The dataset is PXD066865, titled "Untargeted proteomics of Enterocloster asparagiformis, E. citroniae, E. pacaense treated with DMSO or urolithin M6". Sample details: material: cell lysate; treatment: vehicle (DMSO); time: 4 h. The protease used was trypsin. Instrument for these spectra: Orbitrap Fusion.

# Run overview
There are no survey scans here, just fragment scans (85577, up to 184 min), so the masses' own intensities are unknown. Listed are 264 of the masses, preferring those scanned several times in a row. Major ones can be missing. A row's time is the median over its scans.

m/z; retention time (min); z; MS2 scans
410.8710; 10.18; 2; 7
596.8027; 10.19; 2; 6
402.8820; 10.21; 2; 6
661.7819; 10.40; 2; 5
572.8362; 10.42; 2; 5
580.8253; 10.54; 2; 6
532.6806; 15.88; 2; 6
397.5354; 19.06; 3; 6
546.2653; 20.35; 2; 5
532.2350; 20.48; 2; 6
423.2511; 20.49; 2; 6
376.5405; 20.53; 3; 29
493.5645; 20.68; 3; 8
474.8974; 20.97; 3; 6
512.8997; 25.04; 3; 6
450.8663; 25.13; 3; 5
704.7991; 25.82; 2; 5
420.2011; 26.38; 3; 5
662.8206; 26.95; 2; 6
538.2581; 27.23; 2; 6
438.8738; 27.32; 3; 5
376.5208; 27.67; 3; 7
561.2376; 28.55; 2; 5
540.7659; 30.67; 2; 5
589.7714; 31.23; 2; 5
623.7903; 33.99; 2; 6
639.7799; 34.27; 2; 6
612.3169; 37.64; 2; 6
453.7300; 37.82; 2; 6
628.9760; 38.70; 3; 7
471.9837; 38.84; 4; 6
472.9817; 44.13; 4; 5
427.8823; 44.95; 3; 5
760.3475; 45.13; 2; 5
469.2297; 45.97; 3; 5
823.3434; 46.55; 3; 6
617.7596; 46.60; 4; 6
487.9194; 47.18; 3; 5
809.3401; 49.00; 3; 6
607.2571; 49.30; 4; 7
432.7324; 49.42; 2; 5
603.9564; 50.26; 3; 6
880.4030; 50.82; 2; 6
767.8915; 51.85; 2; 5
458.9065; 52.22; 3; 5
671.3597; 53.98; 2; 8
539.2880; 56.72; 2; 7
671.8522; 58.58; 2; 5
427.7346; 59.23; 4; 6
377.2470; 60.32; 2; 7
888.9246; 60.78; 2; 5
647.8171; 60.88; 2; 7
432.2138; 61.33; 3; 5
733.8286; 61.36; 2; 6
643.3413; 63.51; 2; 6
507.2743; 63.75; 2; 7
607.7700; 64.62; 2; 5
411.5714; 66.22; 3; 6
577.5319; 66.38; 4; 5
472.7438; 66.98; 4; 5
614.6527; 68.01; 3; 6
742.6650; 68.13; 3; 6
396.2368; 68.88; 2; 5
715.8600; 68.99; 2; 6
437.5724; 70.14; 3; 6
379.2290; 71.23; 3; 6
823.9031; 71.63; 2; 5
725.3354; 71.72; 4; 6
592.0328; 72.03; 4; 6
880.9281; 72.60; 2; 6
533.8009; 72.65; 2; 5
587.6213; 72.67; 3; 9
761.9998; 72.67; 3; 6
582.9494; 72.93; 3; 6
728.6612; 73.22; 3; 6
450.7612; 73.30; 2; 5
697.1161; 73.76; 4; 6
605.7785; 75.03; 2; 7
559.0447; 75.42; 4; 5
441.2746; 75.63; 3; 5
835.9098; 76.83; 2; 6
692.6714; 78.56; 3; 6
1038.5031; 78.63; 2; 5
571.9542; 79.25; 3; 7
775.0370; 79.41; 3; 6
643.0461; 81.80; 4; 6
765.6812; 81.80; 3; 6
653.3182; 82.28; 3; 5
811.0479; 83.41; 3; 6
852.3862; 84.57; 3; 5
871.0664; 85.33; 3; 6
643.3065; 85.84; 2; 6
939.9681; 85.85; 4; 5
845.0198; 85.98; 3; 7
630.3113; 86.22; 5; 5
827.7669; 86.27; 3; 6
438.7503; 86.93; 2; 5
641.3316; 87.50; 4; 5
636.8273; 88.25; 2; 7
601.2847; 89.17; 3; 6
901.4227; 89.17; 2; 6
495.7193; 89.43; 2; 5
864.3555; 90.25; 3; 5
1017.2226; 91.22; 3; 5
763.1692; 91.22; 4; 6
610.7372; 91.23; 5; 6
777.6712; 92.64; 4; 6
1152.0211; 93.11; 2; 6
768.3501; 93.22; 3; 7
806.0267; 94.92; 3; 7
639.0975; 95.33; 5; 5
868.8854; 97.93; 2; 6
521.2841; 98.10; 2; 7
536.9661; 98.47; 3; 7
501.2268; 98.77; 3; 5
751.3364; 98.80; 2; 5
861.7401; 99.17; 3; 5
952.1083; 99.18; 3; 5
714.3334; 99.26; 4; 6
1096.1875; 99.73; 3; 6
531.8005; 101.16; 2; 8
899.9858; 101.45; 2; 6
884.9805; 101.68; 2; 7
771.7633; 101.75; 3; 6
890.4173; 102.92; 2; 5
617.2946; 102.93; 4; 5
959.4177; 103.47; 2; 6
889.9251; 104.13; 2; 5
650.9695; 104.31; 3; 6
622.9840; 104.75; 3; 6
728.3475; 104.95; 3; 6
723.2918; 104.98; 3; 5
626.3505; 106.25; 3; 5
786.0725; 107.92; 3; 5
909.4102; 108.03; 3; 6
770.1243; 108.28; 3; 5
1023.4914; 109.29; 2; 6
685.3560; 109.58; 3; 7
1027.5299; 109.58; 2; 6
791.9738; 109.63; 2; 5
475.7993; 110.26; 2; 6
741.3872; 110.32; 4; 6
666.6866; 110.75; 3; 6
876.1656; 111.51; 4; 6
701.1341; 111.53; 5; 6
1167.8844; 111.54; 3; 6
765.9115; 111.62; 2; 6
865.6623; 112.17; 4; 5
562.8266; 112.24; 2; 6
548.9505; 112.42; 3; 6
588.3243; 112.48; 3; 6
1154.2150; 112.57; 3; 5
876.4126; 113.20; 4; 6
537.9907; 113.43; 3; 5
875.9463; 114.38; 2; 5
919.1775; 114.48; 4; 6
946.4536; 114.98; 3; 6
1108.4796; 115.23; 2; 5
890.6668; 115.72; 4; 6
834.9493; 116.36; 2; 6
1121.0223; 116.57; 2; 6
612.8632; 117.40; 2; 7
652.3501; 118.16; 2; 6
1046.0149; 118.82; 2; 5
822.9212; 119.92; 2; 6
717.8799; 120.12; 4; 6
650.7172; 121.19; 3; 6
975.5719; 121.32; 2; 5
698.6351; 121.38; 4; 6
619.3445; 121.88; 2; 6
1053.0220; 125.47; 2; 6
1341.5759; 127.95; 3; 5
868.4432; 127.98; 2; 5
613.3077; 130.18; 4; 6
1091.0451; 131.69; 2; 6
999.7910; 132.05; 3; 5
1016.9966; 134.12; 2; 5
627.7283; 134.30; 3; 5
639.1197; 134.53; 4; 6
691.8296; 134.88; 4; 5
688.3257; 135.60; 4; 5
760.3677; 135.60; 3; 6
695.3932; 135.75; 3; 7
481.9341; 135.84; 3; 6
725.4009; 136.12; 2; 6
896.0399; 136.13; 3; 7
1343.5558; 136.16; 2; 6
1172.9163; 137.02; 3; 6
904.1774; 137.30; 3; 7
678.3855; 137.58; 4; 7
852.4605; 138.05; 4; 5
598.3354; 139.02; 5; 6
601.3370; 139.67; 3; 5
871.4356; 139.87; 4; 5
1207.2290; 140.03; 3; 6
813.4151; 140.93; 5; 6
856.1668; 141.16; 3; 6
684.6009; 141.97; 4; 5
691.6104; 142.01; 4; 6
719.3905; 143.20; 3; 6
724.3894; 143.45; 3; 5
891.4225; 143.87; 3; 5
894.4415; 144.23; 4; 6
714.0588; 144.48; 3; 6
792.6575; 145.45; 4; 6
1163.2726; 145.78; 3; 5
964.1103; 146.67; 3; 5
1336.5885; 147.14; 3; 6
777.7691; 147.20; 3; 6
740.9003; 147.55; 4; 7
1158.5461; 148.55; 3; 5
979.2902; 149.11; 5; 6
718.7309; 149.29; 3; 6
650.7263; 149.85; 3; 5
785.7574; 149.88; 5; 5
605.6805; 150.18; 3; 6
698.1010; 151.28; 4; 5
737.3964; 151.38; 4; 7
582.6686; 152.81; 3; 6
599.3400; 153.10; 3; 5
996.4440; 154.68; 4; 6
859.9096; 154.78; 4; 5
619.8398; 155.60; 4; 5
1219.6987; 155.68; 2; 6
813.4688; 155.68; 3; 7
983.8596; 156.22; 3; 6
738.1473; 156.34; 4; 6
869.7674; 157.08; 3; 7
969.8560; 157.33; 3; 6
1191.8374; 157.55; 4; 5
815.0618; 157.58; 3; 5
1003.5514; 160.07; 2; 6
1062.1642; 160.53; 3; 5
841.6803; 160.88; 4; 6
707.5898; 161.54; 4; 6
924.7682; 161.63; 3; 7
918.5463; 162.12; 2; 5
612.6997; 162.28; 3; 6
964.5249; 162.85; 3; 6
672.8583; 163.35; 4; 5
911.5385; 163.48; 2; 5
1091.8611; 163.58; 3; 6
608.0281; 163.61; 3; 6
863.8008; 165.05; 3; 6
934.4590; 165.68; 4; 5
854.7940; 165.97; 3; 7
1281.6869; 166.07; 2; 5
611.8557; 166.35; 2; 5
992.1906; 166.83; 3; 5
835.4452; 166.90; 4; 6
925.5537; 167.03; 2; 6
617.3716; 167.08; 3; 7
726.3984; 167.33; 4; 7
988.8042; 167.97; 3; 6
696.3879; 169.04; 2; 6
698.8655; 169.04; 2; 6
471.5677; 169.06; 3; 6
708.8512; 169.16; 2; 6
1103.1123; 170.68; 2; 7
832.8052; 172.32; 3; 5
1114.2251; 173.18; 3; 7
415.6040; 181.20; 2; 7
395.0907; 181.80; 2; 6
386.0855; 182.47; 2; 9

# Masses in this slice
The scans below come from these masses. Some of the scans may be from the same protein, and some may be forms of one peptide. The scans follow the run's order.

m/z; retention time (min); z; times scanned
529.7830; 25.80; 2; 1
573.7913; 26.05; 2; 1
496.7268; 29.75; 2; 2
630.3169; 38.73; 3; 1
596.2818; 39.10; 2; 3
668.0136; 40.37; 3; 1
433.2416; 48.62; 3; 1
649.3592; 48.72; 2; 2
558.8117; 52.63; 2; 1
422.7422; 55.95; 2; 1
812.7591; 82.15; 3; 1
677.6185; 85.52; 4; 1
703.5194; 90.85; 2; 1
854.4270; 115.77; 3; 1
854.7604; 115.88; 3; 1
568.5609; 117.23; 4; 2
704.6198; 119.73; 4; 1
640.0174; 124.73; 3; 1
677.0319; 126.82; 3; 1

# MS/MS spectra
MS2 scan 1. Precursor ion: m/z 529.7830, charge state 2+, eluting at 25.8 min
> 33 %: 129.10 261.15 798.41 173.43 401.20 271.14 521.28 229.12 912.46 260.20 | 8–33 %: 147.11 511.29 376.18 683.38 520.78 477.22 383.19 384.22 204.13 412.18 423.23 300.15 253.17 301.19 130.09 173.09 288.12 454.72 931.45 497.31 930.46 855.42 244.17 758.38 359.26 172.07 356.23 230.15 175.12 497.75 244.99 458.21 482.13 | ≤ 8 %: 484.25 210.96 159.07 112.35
Peak labels: y1 (147.11), y2 (204.13), y3 (261.15), y4 (376.18), b4 (497.31), b6 (683.38), b7 (798.41), b8 (855.42), b9 (912.46), y1-18 (129.10), y1-17 (130.09), b2-17 (253.17), prec-18^2+ (520.78), prec-17^2+ (521.28)
Putative peptide: IRVQGEDGGK (firm)

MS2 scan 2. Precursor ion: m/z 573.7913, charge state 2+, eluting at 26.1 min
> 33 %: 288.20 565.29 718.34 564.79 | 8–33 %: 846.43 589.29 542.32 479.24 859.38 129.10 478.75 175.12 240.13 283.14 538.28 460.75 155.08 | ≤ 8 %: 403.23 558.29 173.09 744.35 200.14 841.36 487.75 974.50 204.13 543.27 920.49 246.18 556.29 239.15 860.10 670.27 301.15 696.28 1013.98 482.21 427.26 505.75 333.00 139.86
Peak labels: y1 (175.12), y2 (288.20), y3 (403.23), y5 (589.29), y6 (718.34), y7 (846.43), y8 (974.50), y8^2+ (487.75), y9^2+ (538.28), b2 (173.09), b3 (301.15), b5 (558.29), b7 (744.35), b8 (859.38), y8-18^2+ (478.75), y8-17^2+ (479.24), b2-18 (155.08), b3-18 (283.14), b8-18 (841.36), prec-18^2+ (564.79), prec-18^2+ isotope (565.29)
Putative peptide: ATQKEADDLR (firm)

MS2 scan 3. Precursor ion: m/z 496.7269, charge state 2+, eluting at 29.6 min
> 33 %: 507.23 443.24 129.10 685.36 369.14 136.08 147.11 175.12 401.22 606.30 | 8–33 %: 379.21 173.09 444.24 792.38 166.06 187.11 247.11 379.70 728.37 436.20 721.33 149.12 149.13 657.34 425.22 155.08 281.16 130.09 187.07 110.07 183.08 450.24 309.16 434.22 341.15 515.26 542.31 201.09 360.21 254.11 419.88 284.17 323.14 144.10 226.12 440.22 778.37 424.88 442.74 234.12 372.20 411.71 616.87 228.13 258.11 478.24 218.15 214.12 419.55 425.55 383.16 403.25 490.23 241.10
Peak labels: y1 (175.12), y3 (436.20), y4 (507.23), y5 (606.30), y6 (721.33), y7 (792.38), b2 (201.09), y4-64 (443.24), y7-64 (728.37), b2-18 (183.08), b3-18 (254.11), b4-18 (369.14), a2 (173.09), internal-AAD (258.11)
Putative peptide: EAADVANM(ox)R (firm)

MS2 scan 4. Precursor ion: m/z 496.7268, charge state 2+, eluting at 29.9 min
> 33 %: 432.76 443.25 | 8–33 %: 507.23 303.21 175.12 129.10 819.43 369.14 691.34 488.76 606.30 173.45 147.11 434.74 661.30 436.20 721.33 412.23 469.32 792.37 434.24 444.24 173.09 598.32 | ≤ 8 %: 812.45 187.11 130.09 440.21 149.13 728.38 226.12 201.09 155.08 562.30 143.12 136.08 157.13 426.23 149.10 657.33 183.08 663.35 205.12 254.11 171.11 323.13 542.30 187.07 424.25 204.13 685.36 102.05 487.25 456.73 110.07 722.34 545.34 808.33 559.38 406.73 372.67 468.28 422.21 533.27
The same precursor as scan 3 and at about the same time. The peaks in common include that scan's b2, y1, y3, y4, y5, y6 and y7.
Peak labels: y1 (175.12), y3 (436.20), y4 (507.23), y5 (606.30), y6 (721.33), y7 (792.37), b2 (201.09), y5-64 (542.30), y6-64 (657.33), b2-18 (183.08), b3-18 (254.11), b4-18 (369.14), a1 (102.05), a2 (173.09)
Putative peptide: EAADVANM(ox)R (firm)

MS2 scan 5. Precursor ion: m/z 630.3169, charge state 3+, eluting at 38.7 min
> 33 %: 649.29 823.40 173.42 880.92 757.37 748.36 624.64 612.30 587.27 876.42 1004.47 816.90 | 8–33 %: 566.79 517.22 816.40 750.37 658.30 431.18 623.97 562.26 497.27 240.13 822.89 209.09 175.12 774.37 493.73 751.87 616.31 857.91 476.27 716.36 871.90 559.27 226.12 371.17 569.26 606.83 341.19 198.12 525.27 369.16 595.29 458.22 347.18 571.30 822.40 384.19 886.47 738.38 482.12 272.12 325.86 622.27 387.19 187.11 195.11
Peak labels: y1 (175.12), y5 (562.26), y6 (649.29), y7 (748.36), y8 (876.42), y9 (1004.47), y10^2+ (566.79), y11^2+ (616.31), y13^2+ (716.36), y14^2+ (751.87), y15^2+ (816.40), y16^2+ (880.92), b3 (387.19), b4 (458.22), b5 (587.27), b6 (658.30), b7 (757.37), b10^2+ (571.30), b16^2+ (857.91), y9-18^2+ (493.73), b2-18 (240.13), b5-18 (569.26), a5 (559.27), prec-17^3+ (624.64), internal-VS (187.11), internal-AEA (272.12), y15^2+ isotope (816.90)
Putative peptide: KEEAEAVKQQVSANSDR (firm)

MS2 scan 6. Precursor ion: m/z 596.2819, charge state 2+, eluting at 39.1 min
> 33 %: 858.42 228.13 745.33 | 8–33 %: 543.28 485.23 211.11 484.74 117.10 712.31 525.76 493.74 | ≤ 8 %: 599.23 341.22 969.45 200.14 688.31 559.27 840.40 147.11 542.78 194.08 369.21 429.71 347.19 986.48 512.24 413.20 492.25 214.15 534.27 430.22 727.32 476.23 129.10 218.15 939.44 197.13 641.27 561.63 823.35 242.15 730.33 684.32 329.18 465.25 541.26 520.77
Peak labels: nothing assigned
Putative peptide: unidentified

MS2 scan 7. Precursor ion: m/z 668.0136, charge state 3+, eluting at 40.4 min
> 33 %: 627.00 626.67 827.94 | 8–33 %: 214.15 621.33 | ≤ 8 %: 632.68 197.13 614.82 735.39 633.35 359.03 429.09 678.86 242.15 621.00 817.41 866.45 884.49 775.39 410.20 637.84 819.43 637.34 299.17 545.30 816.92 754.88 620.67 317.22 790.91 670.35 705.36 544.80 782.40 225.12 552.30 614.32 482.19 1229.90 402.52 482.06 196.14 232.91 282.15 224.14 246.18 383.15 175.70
Peak labels: y2 (246.18), y3 (317.22), y7 (775.39), y9^2+ (545.30), y11^2+ (637.84), b2 (242.15), b3 (299.17), b12^2+ (678.86), b2-18 (224.14), b2-17 (225.12), b4-17 (410.20), b12-17^2+ (670.35), a2 (214.15)
Putative peptide: QIGQLMGQGKK(cm)EEAEAVK (speculative); alternatively QIGQLMGQGK(cm)KEEAEAVK (speculative)
The fragments leave the site open.

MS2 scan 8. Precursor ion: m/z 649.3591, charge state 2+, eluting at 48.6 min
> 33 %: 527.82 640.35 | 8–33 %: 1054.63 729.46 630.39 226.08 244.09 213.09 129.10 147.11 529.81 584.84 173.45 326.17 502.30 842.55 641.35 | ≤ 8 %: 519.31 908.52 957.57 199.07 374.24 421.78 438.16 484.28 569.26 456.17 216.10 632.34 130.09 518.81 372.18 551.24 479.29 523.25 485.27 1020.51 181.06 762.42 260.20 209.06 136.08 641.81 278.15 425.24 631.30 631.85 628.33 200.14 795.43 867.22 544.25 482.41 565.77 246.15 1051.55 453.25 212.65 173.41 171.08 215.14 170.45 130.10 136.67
Peak labels: y1 (147.11), y2 (260.20), y3 (374.24), y4 (502.30), y5 (630.39), y6 (729.46), y7 (842.55), y7^2+ (421.78), y8 (957.57), y8^2+ (479.29), y9 (1054.63), y9^2+ (527.82), y10^2+ (584.84), b2 (244.09), b4 (456.17), b5 (569.26), y1-18 (129.10), y1-17 (130.09), y4-17 (485.27), y9-18^2+ (518.81), y9-17^2+ (519.31), b2-18 (226.08), b4-18 (438.16), b5-18 (551.24), b9-18 (1020.51), a2 (216.10), prec-18^2+ (640.35), internal-PD (213.09), internal-PDI (326.17), internal-PDIV (425.24)
Putative peptide: ENPDIVKQNIK (firm)

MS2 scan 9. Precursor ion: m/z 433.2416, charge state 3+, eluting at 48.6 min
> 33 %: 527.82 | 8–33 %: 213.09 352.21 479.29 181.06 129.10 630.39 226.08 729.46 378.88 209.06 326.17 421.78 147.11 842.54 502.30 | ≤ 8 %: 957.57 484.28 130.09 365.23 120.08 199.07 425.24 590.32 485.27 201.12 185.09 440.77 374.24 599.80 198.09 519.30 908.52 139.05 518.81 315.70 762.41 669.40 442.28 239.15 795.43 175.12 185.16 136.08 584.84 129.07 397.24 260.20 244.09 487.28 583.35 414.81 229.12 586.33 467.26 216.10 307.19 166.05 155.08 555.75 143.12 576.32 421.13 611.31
The same neutral mass as scan 8, at another charge and at about the same time. Recurring here: that scan's y5, y6, y7, y7^2+, y8, y8^2+, y9^2+ and y10^2+.
Peak labels: y1 (147.11), y2 (260.20), y3 (374.24), y4 (502.30), y5 (630.39), y5^2+ (315.70), y6 (729.46), y6^2+ (365.23), y7 (842.54), y7^2+ (421.78), y8 (957.57), y8^2+ (479.29), y9^2+ (527.82), y9^3+ (352.21), y10^2+ (584.84), b2 (244.09), y1-18 (129.10), y1-17 (130.09), y4-18 (484.28), y4-17 (485.27), y5-17^2+ (307.19), y9-18^2+ (518.81), y9-17^2+ (519.30), y10-17^2+ (576.32), b2-18 (226.08), a2 (216.10), internal-PD-28 (185.09), internal-DI-28 (201.12), internal-PD (213.09), internal-DI (229.12), internal-PDI (326.17), internal-PDIV (425.24)
Putative peptide: ENPDIVKQNIK (firm)

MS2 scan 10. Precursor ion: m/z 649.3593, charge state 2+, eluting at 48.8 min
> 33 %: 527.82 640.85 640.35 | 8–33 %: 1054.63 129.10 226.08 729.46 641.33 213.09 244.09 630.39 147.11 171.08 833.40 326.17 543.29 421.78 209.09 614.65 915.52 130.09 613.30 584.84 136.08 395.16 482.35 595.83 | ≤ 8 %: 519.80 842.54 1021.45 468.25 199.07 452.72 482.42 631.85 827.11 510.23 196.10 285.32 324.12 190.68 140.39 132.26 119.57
The same precursor as scan 8 and at about the same time. Shared peaks include that scan's y1, y5, y6, y7, y7^2+, y9, y9^2+ and y10^2+.
Peak labels: y1 (147.11), y5 (630.39), y6 (729.46), y7 (842.54), y7^2+ (421.78), y9 (1054.63), y9^2+ (527.82), y10^2+ (584.84), b2 (244.09), y1-18 (129.10), y1-17 (130.09), b2-18 (226.08), prec-18^2+ (640.35), prec-17^2+ (640.85), internal-PD (213.09), internal-PDI (326.17)
Putative peptide: ENPDIVKQNIK (firm)

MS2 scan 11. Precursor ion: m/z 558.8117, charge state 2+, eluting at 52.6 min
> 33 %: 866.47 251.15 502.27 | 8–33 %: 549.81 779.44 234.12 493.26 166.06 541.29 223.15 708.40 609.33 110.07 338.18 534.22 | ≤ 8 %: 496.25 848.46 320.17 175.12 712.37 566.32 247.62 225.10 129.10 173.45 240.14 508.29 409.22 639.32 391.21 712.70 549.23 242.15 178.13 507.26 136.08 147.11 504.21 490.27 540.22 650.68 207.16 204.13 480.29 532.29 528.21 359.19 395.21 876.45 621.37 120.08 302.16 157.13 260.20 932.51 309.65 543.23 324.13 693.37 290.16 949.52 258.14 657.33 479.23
Peak labels: y1 (175.12), y4 (496.25), y5 (609.33), y7 (779.44), y8 (866.47), y9^2+ (502.27), b2 (251.15), b3 (338.18), b4 (409.22), b5 (508.29), b6 (621.37), b7 (708.40), y4-17 (479.23), y8-18 (848.46), y9-18^2+ (493.26), b3-18 (320.17), b4-18 (391.21), b5-18 (490.27), a2 (223.15), a5 (480.29), prec-18^2+ (549.81), internal-HS (225.10), internal-SAV (258.14), immonium H (110.07), immonium Y (136.08)
Putative peptide: LHSAVISYAR (firm)

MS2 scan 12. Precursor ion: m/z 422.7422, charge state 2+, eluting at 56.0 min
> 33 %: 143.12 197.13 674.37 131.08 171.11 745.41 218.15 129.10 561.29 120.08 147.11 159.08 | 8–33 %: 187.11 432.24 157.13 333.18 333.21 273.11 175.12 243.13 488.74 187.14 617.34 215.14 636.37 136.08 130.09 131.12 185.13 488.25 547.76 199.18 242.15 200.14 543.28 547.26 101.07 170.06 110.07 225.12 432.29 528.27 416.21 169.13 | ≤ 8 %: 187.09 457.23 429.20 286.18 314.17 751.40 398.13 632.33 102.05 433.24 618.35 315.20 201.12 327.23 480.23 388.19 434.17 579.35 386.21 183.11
Peak labels: y1 (147.11), y2 (218.15), y3 (333.18), y4 (432.24), y5 (561.29), y6 (674.37), y7 (745.41), b2 (171.11), y1-18 (129.10), y1-17 (130.09), y2-18 (200.14), y2-17 (201.12), y5-18 (543.28), a2 (143.12), internal-ALE (314.17), internal-LEVD (457.23), immonium E (102.05)
Putative peptide: VALEVDAK (firm)

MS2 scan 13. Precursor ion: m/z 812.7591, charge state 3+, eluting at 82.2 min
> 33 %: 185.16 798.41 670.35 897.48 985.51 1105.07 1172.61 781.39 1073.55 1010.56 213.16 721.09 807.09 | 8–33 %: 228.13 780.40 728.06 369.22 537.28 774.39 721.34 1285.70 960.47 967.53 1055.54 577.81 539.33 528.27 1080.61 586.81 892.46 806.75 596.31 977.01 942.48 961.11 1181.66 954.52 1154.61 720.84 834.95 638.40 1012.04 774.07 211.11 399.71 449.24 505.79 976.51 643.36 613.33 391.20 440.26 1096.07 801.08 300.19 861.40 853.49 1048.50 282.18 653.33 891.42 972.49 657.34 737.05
Peak labels: y3 (369.22), y4 (440.26), y5 (539.33), y6 (638.40), y8 (853.49), y9 (967.53), y10 (1080.61), y11 (1181.66), y18^2+ (954.52), y19^2+ (1012.04), y21^2+ (1105.07), y21^3+ (737.05), b2 (228.13), y21-18^2+ (1096.07), b2-17 (211.11), b17-17^2+ (891.42), prec-18^3+ (806.75), prec-17^3+ (807.09), internal-TVV-18 (282.18), internal-TVV (300.19)
Putative peptide: VQGEDGGKYLAHTLNNTVVAPPR (firm)

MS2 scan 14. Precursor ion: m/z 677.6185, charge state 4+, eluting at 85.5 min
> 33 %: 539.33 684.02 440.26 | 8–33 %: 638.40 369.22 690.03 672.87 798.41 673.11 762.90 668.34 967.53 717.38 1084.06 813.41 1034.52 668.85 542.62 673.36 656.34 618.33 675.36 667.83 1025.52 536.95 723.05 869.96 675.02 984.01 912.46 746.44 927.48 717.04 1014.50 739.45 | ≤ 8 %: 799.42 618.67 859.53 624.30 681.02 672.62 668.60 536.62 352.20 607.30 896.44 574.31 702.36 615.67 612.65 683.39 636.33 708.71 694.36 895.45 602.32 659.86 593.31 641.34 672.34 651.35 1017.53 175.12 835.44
Peak labels: y1 (175.12), y3 (369.22), y4 (440.26), y5 (539.33), y6 (638.40), y7 (739.45), y9 (967.53), y12^2+ (659.86), y19^3+ (675.02), b6 (683.39), b7 (798.41), b9 (912.46), b11^2+ (602.32), b13^2+ (694.36), b14^2+ (762.90), b15^3+ (542.62), b16^2+ (869.96), b17^3+ (618.33), b18^2+ (984.01), b18^3+ (656.34), b19^2+ (1034.52), b19^3+ (690.03), b20^2+ (1084.06), b20^3+ (723.05), y3-17 (352.20), y12-17^2+ (651.35), b11-18^2+ (593.31), b19-18^2+ (1025.52), prec-18^4+ (672.62), prec-17^4+ (672.87), prec-17^4+ isotope (673.11), prec-17^4+ 2nd isotope (673.36)
Putative peptide: IRVQGEDGGKYLAHTLNNTVVAPPR at M+2 (firm)

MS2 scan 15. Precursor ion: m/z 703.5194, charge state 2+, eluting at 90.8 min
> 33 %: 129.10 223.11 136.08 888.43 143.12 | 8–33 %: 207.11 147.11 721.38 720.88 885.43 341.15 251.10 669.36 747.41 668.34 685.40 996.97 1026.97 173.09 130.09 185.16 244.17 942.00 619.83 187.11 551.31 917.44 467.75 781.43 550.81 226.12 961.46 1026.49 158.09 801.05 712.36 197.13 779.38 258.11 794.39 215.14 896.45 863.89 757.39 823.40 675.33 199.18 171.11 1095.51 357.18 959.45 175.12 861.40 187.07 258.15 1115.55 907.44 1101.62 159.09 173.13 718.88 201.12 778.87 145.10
Peak labels: nothing assigned
Putative peptide: no reliable match

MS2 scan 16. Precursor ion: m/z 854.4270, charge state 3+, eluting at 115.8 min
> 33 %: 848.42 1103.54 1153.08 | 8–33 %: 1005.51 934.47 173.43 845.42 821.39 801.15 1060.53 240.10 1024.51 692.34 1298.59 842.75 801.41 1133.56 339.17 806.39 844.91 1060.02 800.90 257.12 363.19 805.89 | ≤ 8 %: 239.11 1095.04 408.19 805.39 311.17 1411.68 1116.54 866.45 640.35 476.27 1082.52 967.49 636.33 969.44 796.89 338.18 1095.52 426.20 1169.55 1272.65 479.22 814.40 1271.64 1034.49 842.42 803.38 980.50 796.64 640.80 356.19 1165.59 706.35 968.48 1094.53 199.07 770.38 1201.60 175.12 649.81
Peak labels: y3 (363.19), y4 (476.27), y6 (692.34), y7 (821.39), y8 (934.47), y9 (1005.51), y10 (1133.56), y15^2+ (866.45), y17^2+ (967.49), y18^2+ (1024.51), y19^2+ (1060.02), y20^2+ (1103.54), y21^2+ (1153.08), b2 (257.12), b3 (356.19), b15^2+ (814.40), y7-18 (803.38), y10-17 (1116.54), y20-18^2+ (1094.53), y20-17^2+ (1095.04), b2-18 (239.11), b2-17 (240.10), b3-18 (338.18), b3-17 (339.17), b4-17 (426.20), b9-17 (969.44), b10-17 (1082.52), b11-17 (1169.55), b12-17 (1298.59), b13-17 (1411.68), b15-18^2+ (805.39), b15-17^2+ (805.89), b19-18^2+ (1034.49), prec-18^3+ (848.42), b15-17^2+ isotope (806.39), y19^2+ isotope (1060.53)
Putative peptide: QQVSANSDRLSELQALESELSEK (firm)

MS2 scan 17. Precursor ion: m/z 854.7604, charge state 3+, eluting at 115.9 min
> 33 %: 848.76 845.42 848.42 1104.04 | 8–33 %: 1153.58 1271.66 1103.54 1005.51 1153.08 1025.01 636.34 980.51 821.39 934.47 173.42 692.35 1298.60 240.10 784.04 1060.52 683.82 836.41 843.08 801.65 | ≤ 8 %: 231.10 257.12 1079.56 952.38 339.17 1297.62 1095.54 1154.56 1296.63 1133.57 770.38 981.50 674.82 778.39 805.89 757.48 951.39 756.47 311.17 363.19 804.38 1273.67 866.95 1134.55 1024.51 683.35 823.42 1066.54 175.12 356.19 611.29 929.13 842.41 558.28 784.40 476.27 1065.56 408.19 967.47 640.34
Peak labels: y3 (363.19), y4 (476.27), y6 (692.35), y7 (821.39), y8 (934.47), y9 (1005.51), y10 (1133.57), y18^2+ (1024.51), y20^2+ (1103.54), y21^2+ (1153.08), b2 (257.12), b3 (356.19), y10-18^2+ (558.28), b2-17 (240.10), b3-17 (339.17), b12-18 (1297.62), b12-17 (1298.60), b14-17^2+ (770.38), b15-17^2+ (805.89), b21-18^2+ (1134.55), prec-18^3+ (848.42), prec-17^3+ (848.76), y18^2+ isotope (1025.01), y20^2+ isotope (1104.04), y21^2+ isotope (1153.58)
Putative peptide: QQVSANSDRLSELQALESELSEK at M+1 (fair); alternatively QQVSANSDRLSELQ(deam)ALESELSEK (speculative)
Either deamidation, or the instrument picked a heavier isotope.

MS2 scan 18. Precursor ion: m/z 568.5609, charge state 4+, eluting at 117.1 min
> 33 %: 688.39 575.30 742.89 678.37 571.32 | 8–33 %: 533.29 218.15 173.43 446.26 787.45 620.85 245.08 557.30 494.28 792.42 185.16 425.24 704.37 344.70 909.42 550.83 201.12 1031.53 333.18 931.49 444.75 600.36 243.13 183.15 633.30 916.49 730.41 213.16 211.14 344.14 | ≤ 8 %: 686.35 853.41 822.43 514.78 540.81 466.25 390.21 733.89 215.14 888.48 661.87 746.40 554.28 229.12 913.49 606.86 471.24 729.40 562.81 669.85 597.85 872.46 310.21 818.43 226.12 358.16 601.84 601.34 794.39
Peak labels: y2 (218.15), y3 (333.18), y4 (446.26), y5 (575.30), y6 (688.39), y6^2+ (344.70), y7 (787.45), y8 (916.49), y9 (1031.53), b3 (390.21), b5 (633.30), b8 (931.49), b8^2+ (466.25), b9^2+ (514.78), b10^2+ (571.32), b11^2+ (620.85), b12^2+ (678.37), b13^2+ (742.89), b14^2+ (792.42), b16^2+ (913.49), y2-17 (201.12), y12-18^2+ (661.87), b2-17 (226.12), b10-17^2+ (562.81), b12-17^2+ (669.85), b13-18^2+ (733.89), internal-LP-28 (183.15), internal-LV-28 (185.16), internal-LP (211.14), internal-LV (213.16), internal-IE-28 (215.14), internal-EV (229.12), internal-IE (243.13), internal-DE (245.08), internal-PLV (310.21), internal-VDE (344.14), internal-ELD (358.16), internal-PLVD (425.24), internal-EVIE (471.24), internal-PLVDE (554.28)
Putative peptide: NKFQDGKLPLVDEVIELDAK (firm)

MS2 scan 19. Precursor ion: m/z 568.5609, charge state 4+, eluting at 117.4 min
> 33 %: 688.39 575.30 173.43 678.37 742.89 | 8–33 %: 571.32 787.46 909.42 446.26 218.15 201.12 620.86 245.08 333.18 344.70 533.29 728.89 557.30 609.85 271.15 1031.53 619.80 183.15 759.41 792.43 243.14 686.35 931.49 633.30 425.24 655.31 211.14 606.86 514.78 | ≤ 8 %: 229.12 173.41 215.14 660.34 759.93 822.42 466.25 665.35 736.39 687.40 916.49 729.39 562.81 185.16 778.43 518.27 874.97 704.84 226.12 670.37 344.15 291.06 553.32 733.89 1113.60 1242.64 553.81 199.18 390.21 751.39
Same precursor as scan 18 and at about the same time. Recurring here: that scan's y3, y4, y5, y6, y6^2+, y7, y8 and y9.
Peak labels: y2 (218.15), y3 (333.18), y4 (446.26), y5 (575.30), y6 (688.39), y6^2+ (344.70), y7 (787.46), y8 (916.49), y9 (1031.53), b3 (390.21), b4 (518.27), b5 (633.30), b8 (931.49), b8^2+ (466.25), b9^2+ (514.78), b10^2+ (571.32), b11^2+ (620.86), b12^2+ (678.37), b13^2+ (742.89), b14^2+ (792.43), y2-17 (201.12), y6-18 (670.37), b2-17 (226.12), b10-17^2+ (562.81), b13-18^2+ (733.89), internal-LP-28 (183.15), internal-LP (211.14), internal-IE-28 (215.14), internal-EV (229.12), internal-IE (243.14), internal-DE (245.08), internal-VDE (344.15), internal-PLVD (425.24)
Putative peptide: NKFQDGKLPLVDEVIELDAK (firm)

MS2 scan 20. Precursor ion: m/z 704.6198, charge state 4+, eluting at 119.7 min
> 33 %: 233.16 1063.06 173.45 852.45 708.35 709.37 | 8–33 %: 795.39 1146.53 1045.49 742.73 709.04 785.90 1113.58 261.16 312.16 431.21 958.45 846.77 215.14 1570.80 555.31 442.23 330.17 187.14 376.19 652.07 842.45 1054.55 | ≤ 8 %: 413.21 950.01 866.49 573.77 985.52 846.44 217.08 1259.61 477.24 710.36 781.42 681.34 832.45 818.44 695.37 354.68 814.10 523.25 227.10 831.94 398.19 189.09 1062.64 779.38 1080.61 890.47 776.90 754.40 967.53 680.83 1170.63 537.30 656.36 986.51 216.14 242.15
Peak labels: y5 (708.35), y5^2+ (354.68), y6 (795.39), y6^2+ (398.19), y7 (958.45), y8 (1045.49), y8^2+ (523.25), y9 (1146.53), y9^2+ (573.77), y10 (1259.61), y11^2+ (680.83), y13 (1570.80), y13^2+ (785.90), y14^2+ (842.45), y16^2+ (950.01), y18^2+ (1063.06), y18^3+ (709.04), y19^2+ (1113.58), y19^3+ (742.73), y21^3+ (814.10), y22^3+ (852.45), b2 (261.16), b3 (376.19), b4 (477.24), b23^3+ (890.47), y13-18^2+ (776.90), a2 (233.16), internal-TI-28 (187.14), internal-TS (189.09), internal-TI (215.14), internal-SK (216.14), internal-DT (217.08), internal-PE (227.10), internal-IDT-18 (312.16), internal-IDT (330.17), internal-DTIT (431.21), internal-PESK (442.23), internal-PESKL (555.31)
Putative peptide: FIDTITPESKLPLTLTSYSPC[+58.0055]FRK (good)

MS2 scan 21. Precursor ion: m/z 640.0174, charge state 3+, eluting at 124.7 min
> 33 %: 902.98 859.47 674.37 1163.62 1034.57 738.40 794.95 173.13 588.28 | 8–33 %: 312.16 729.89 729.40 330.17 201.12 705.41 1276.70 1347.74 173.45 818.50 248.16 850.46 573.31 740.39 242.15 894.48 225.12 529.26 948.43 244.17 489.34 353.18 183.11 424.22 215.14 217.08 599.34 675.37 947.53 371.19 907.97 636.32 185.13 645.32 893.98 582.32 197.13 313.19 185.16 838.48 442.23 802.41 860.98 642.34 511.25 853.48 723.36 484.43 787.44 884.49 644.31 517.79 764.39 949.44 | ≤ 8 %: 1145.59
Peak labels: y2 (248.16), y4 (489.34), y6 (705.41), y7 (818.50), y8 (947.53), y9 (1034.57), y9^2+ (517.79), y10 (1163.62), y10^2+ (582.32), y11 (1276.70), y12 (1347.74), y12^2+ (674.37), y13^2+ (738.40), y14^2+ (794.95), y15^2+ (859.47), y16^2+ (902.98), b2 (201.12), b3 (330.17), b6 (642.34), b8 (884.49), y10-18 (1145.59), y10-18^2+ (573.31), y13-18^2+ (729.40), y13-17^2+ (729.89), y15-18^2+ (850.46), y16-18^2+ (893.98), b2-18 (183.11), b3-18 (312.16), a2 (173.13), internal-AL (185.13), internal-IT-18 (197.13), internal-IT (215.14), internal-SE (217.08), internal-LQ (242.15), internal-LQA (313.19), internal-ELQ-18 (353.18), internal-ELQ (371.19), internal-ELQA (442.23), y16-18^2+ isotope (894.48)
Putative peptide: LSELQALESELSEKITK (firm)

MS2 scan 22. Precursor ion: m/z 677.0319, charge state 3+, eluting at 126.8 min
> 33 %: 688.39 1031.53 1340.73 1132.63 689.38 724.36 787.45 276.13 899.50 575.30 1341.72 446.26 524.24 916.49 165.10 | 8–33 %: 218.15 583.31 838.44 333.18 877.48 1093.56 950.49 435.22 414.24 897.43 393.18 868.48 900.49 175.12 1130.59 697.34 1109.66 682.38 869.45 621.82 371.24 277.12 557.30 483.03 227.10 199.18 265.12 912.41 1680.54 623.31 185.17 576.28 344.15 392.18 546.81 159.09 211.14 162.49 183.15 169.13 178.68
Against scan 18, this peptide measures about 242.14 Da lighter. Shared peaks include scan 18's y2, y3, y4, y5, y6, y7, y8 and y9. Shifted by that mass, divided by the ion's charge: that scan's b12^2+ to 557.30 (b10^2+ here), b13^2+ to 621.82 (b11^2+ here).
Peak labels: y2 (218.15), y3 (333.18), y4 (446.26), y5 (575.30), y6 (688.39), y7 (787.45), y8 (916.49), y9 (1031.53), y10 (1130.59), y12 (1340.73), y16^2+ (877.48), b2 (276.13), b5 (576.28), b8 (899.50), b10^2+ (557.30), b11^2+ (621.82), b12 (1341.72), y16-18^2+ (868.48), internal-LP-28 (183.15), internal-LP (211.14), internal-DGKL (414.24)
Putative peptide: FQDGKLPLVDEVIELDAK (firm)

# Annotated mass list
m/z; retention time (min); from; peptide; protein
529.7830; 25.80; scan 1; IRVQGEDGGK; serS
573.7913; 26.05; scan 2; ATQKEADDLR; serS
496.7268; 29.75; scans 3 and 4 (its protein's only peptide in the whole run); EAADVANM(ox)R; Prepilin-type cleavage/methylation N-terminal domain protein (C0D958) (rests on one peptide)
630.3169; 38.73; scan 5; KEEAEAVKQQVSANSDR; serS
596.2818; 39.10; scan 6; unknown; -
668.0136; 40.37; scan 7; QIGQLMGQGKK(cm)EEAEAVK (only a guess); serS, if the peptide is right
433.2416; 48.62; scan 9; ENPDIVKQNIK; serS
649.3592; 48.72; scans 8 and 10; ENPDIVKQNIK; serS
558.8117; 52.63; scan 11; LHSAVISYAR; serS
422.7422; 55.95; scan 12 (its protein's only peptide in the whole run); VALEVDAK; DNA-directed DNA polymerase (C0DC03) (rests on one peptide)
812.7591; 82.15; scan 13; VQGEDGGKYLAHTLNNTVVAPPR; serS
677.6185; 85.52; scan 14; IRVQGEDGGKYLAHTLNNTVVAPPR at M+2; serS
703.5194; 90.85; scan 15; unknown; -
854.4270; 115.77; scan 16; QQVSANSDRLSELQALESELSEK; serS
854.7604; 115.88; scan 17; QQVSANSDRLSELQALESELSEK at M+1 (uncertain); serS
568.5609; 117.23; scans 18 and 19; NKFQDGKLPLVDEVIELDAK; serS
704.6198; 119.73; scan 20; FIDTITPESKLPLTLTSYSPC[+58.0055]FRK; serS
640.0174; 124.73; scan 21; LSELQALESELSEKITK; serS
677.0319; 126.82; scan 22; FQDGKLPLVDEVIELDAK; serS

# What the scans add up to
- Scans 1, 2, 5, 8, 9, 10, 11, 13, 14, 16, 17, 18, 19, 20, 21 and 22: 12 peptides of Serine--tRNA ligase (serS, C0D9C7, [Clostridium] asparagiforme). These scans cover residues 9-39, 42-51, 70-103, 177-186, 243-266 and 369-393 of its 426 residues. Scan 7 may belong here too.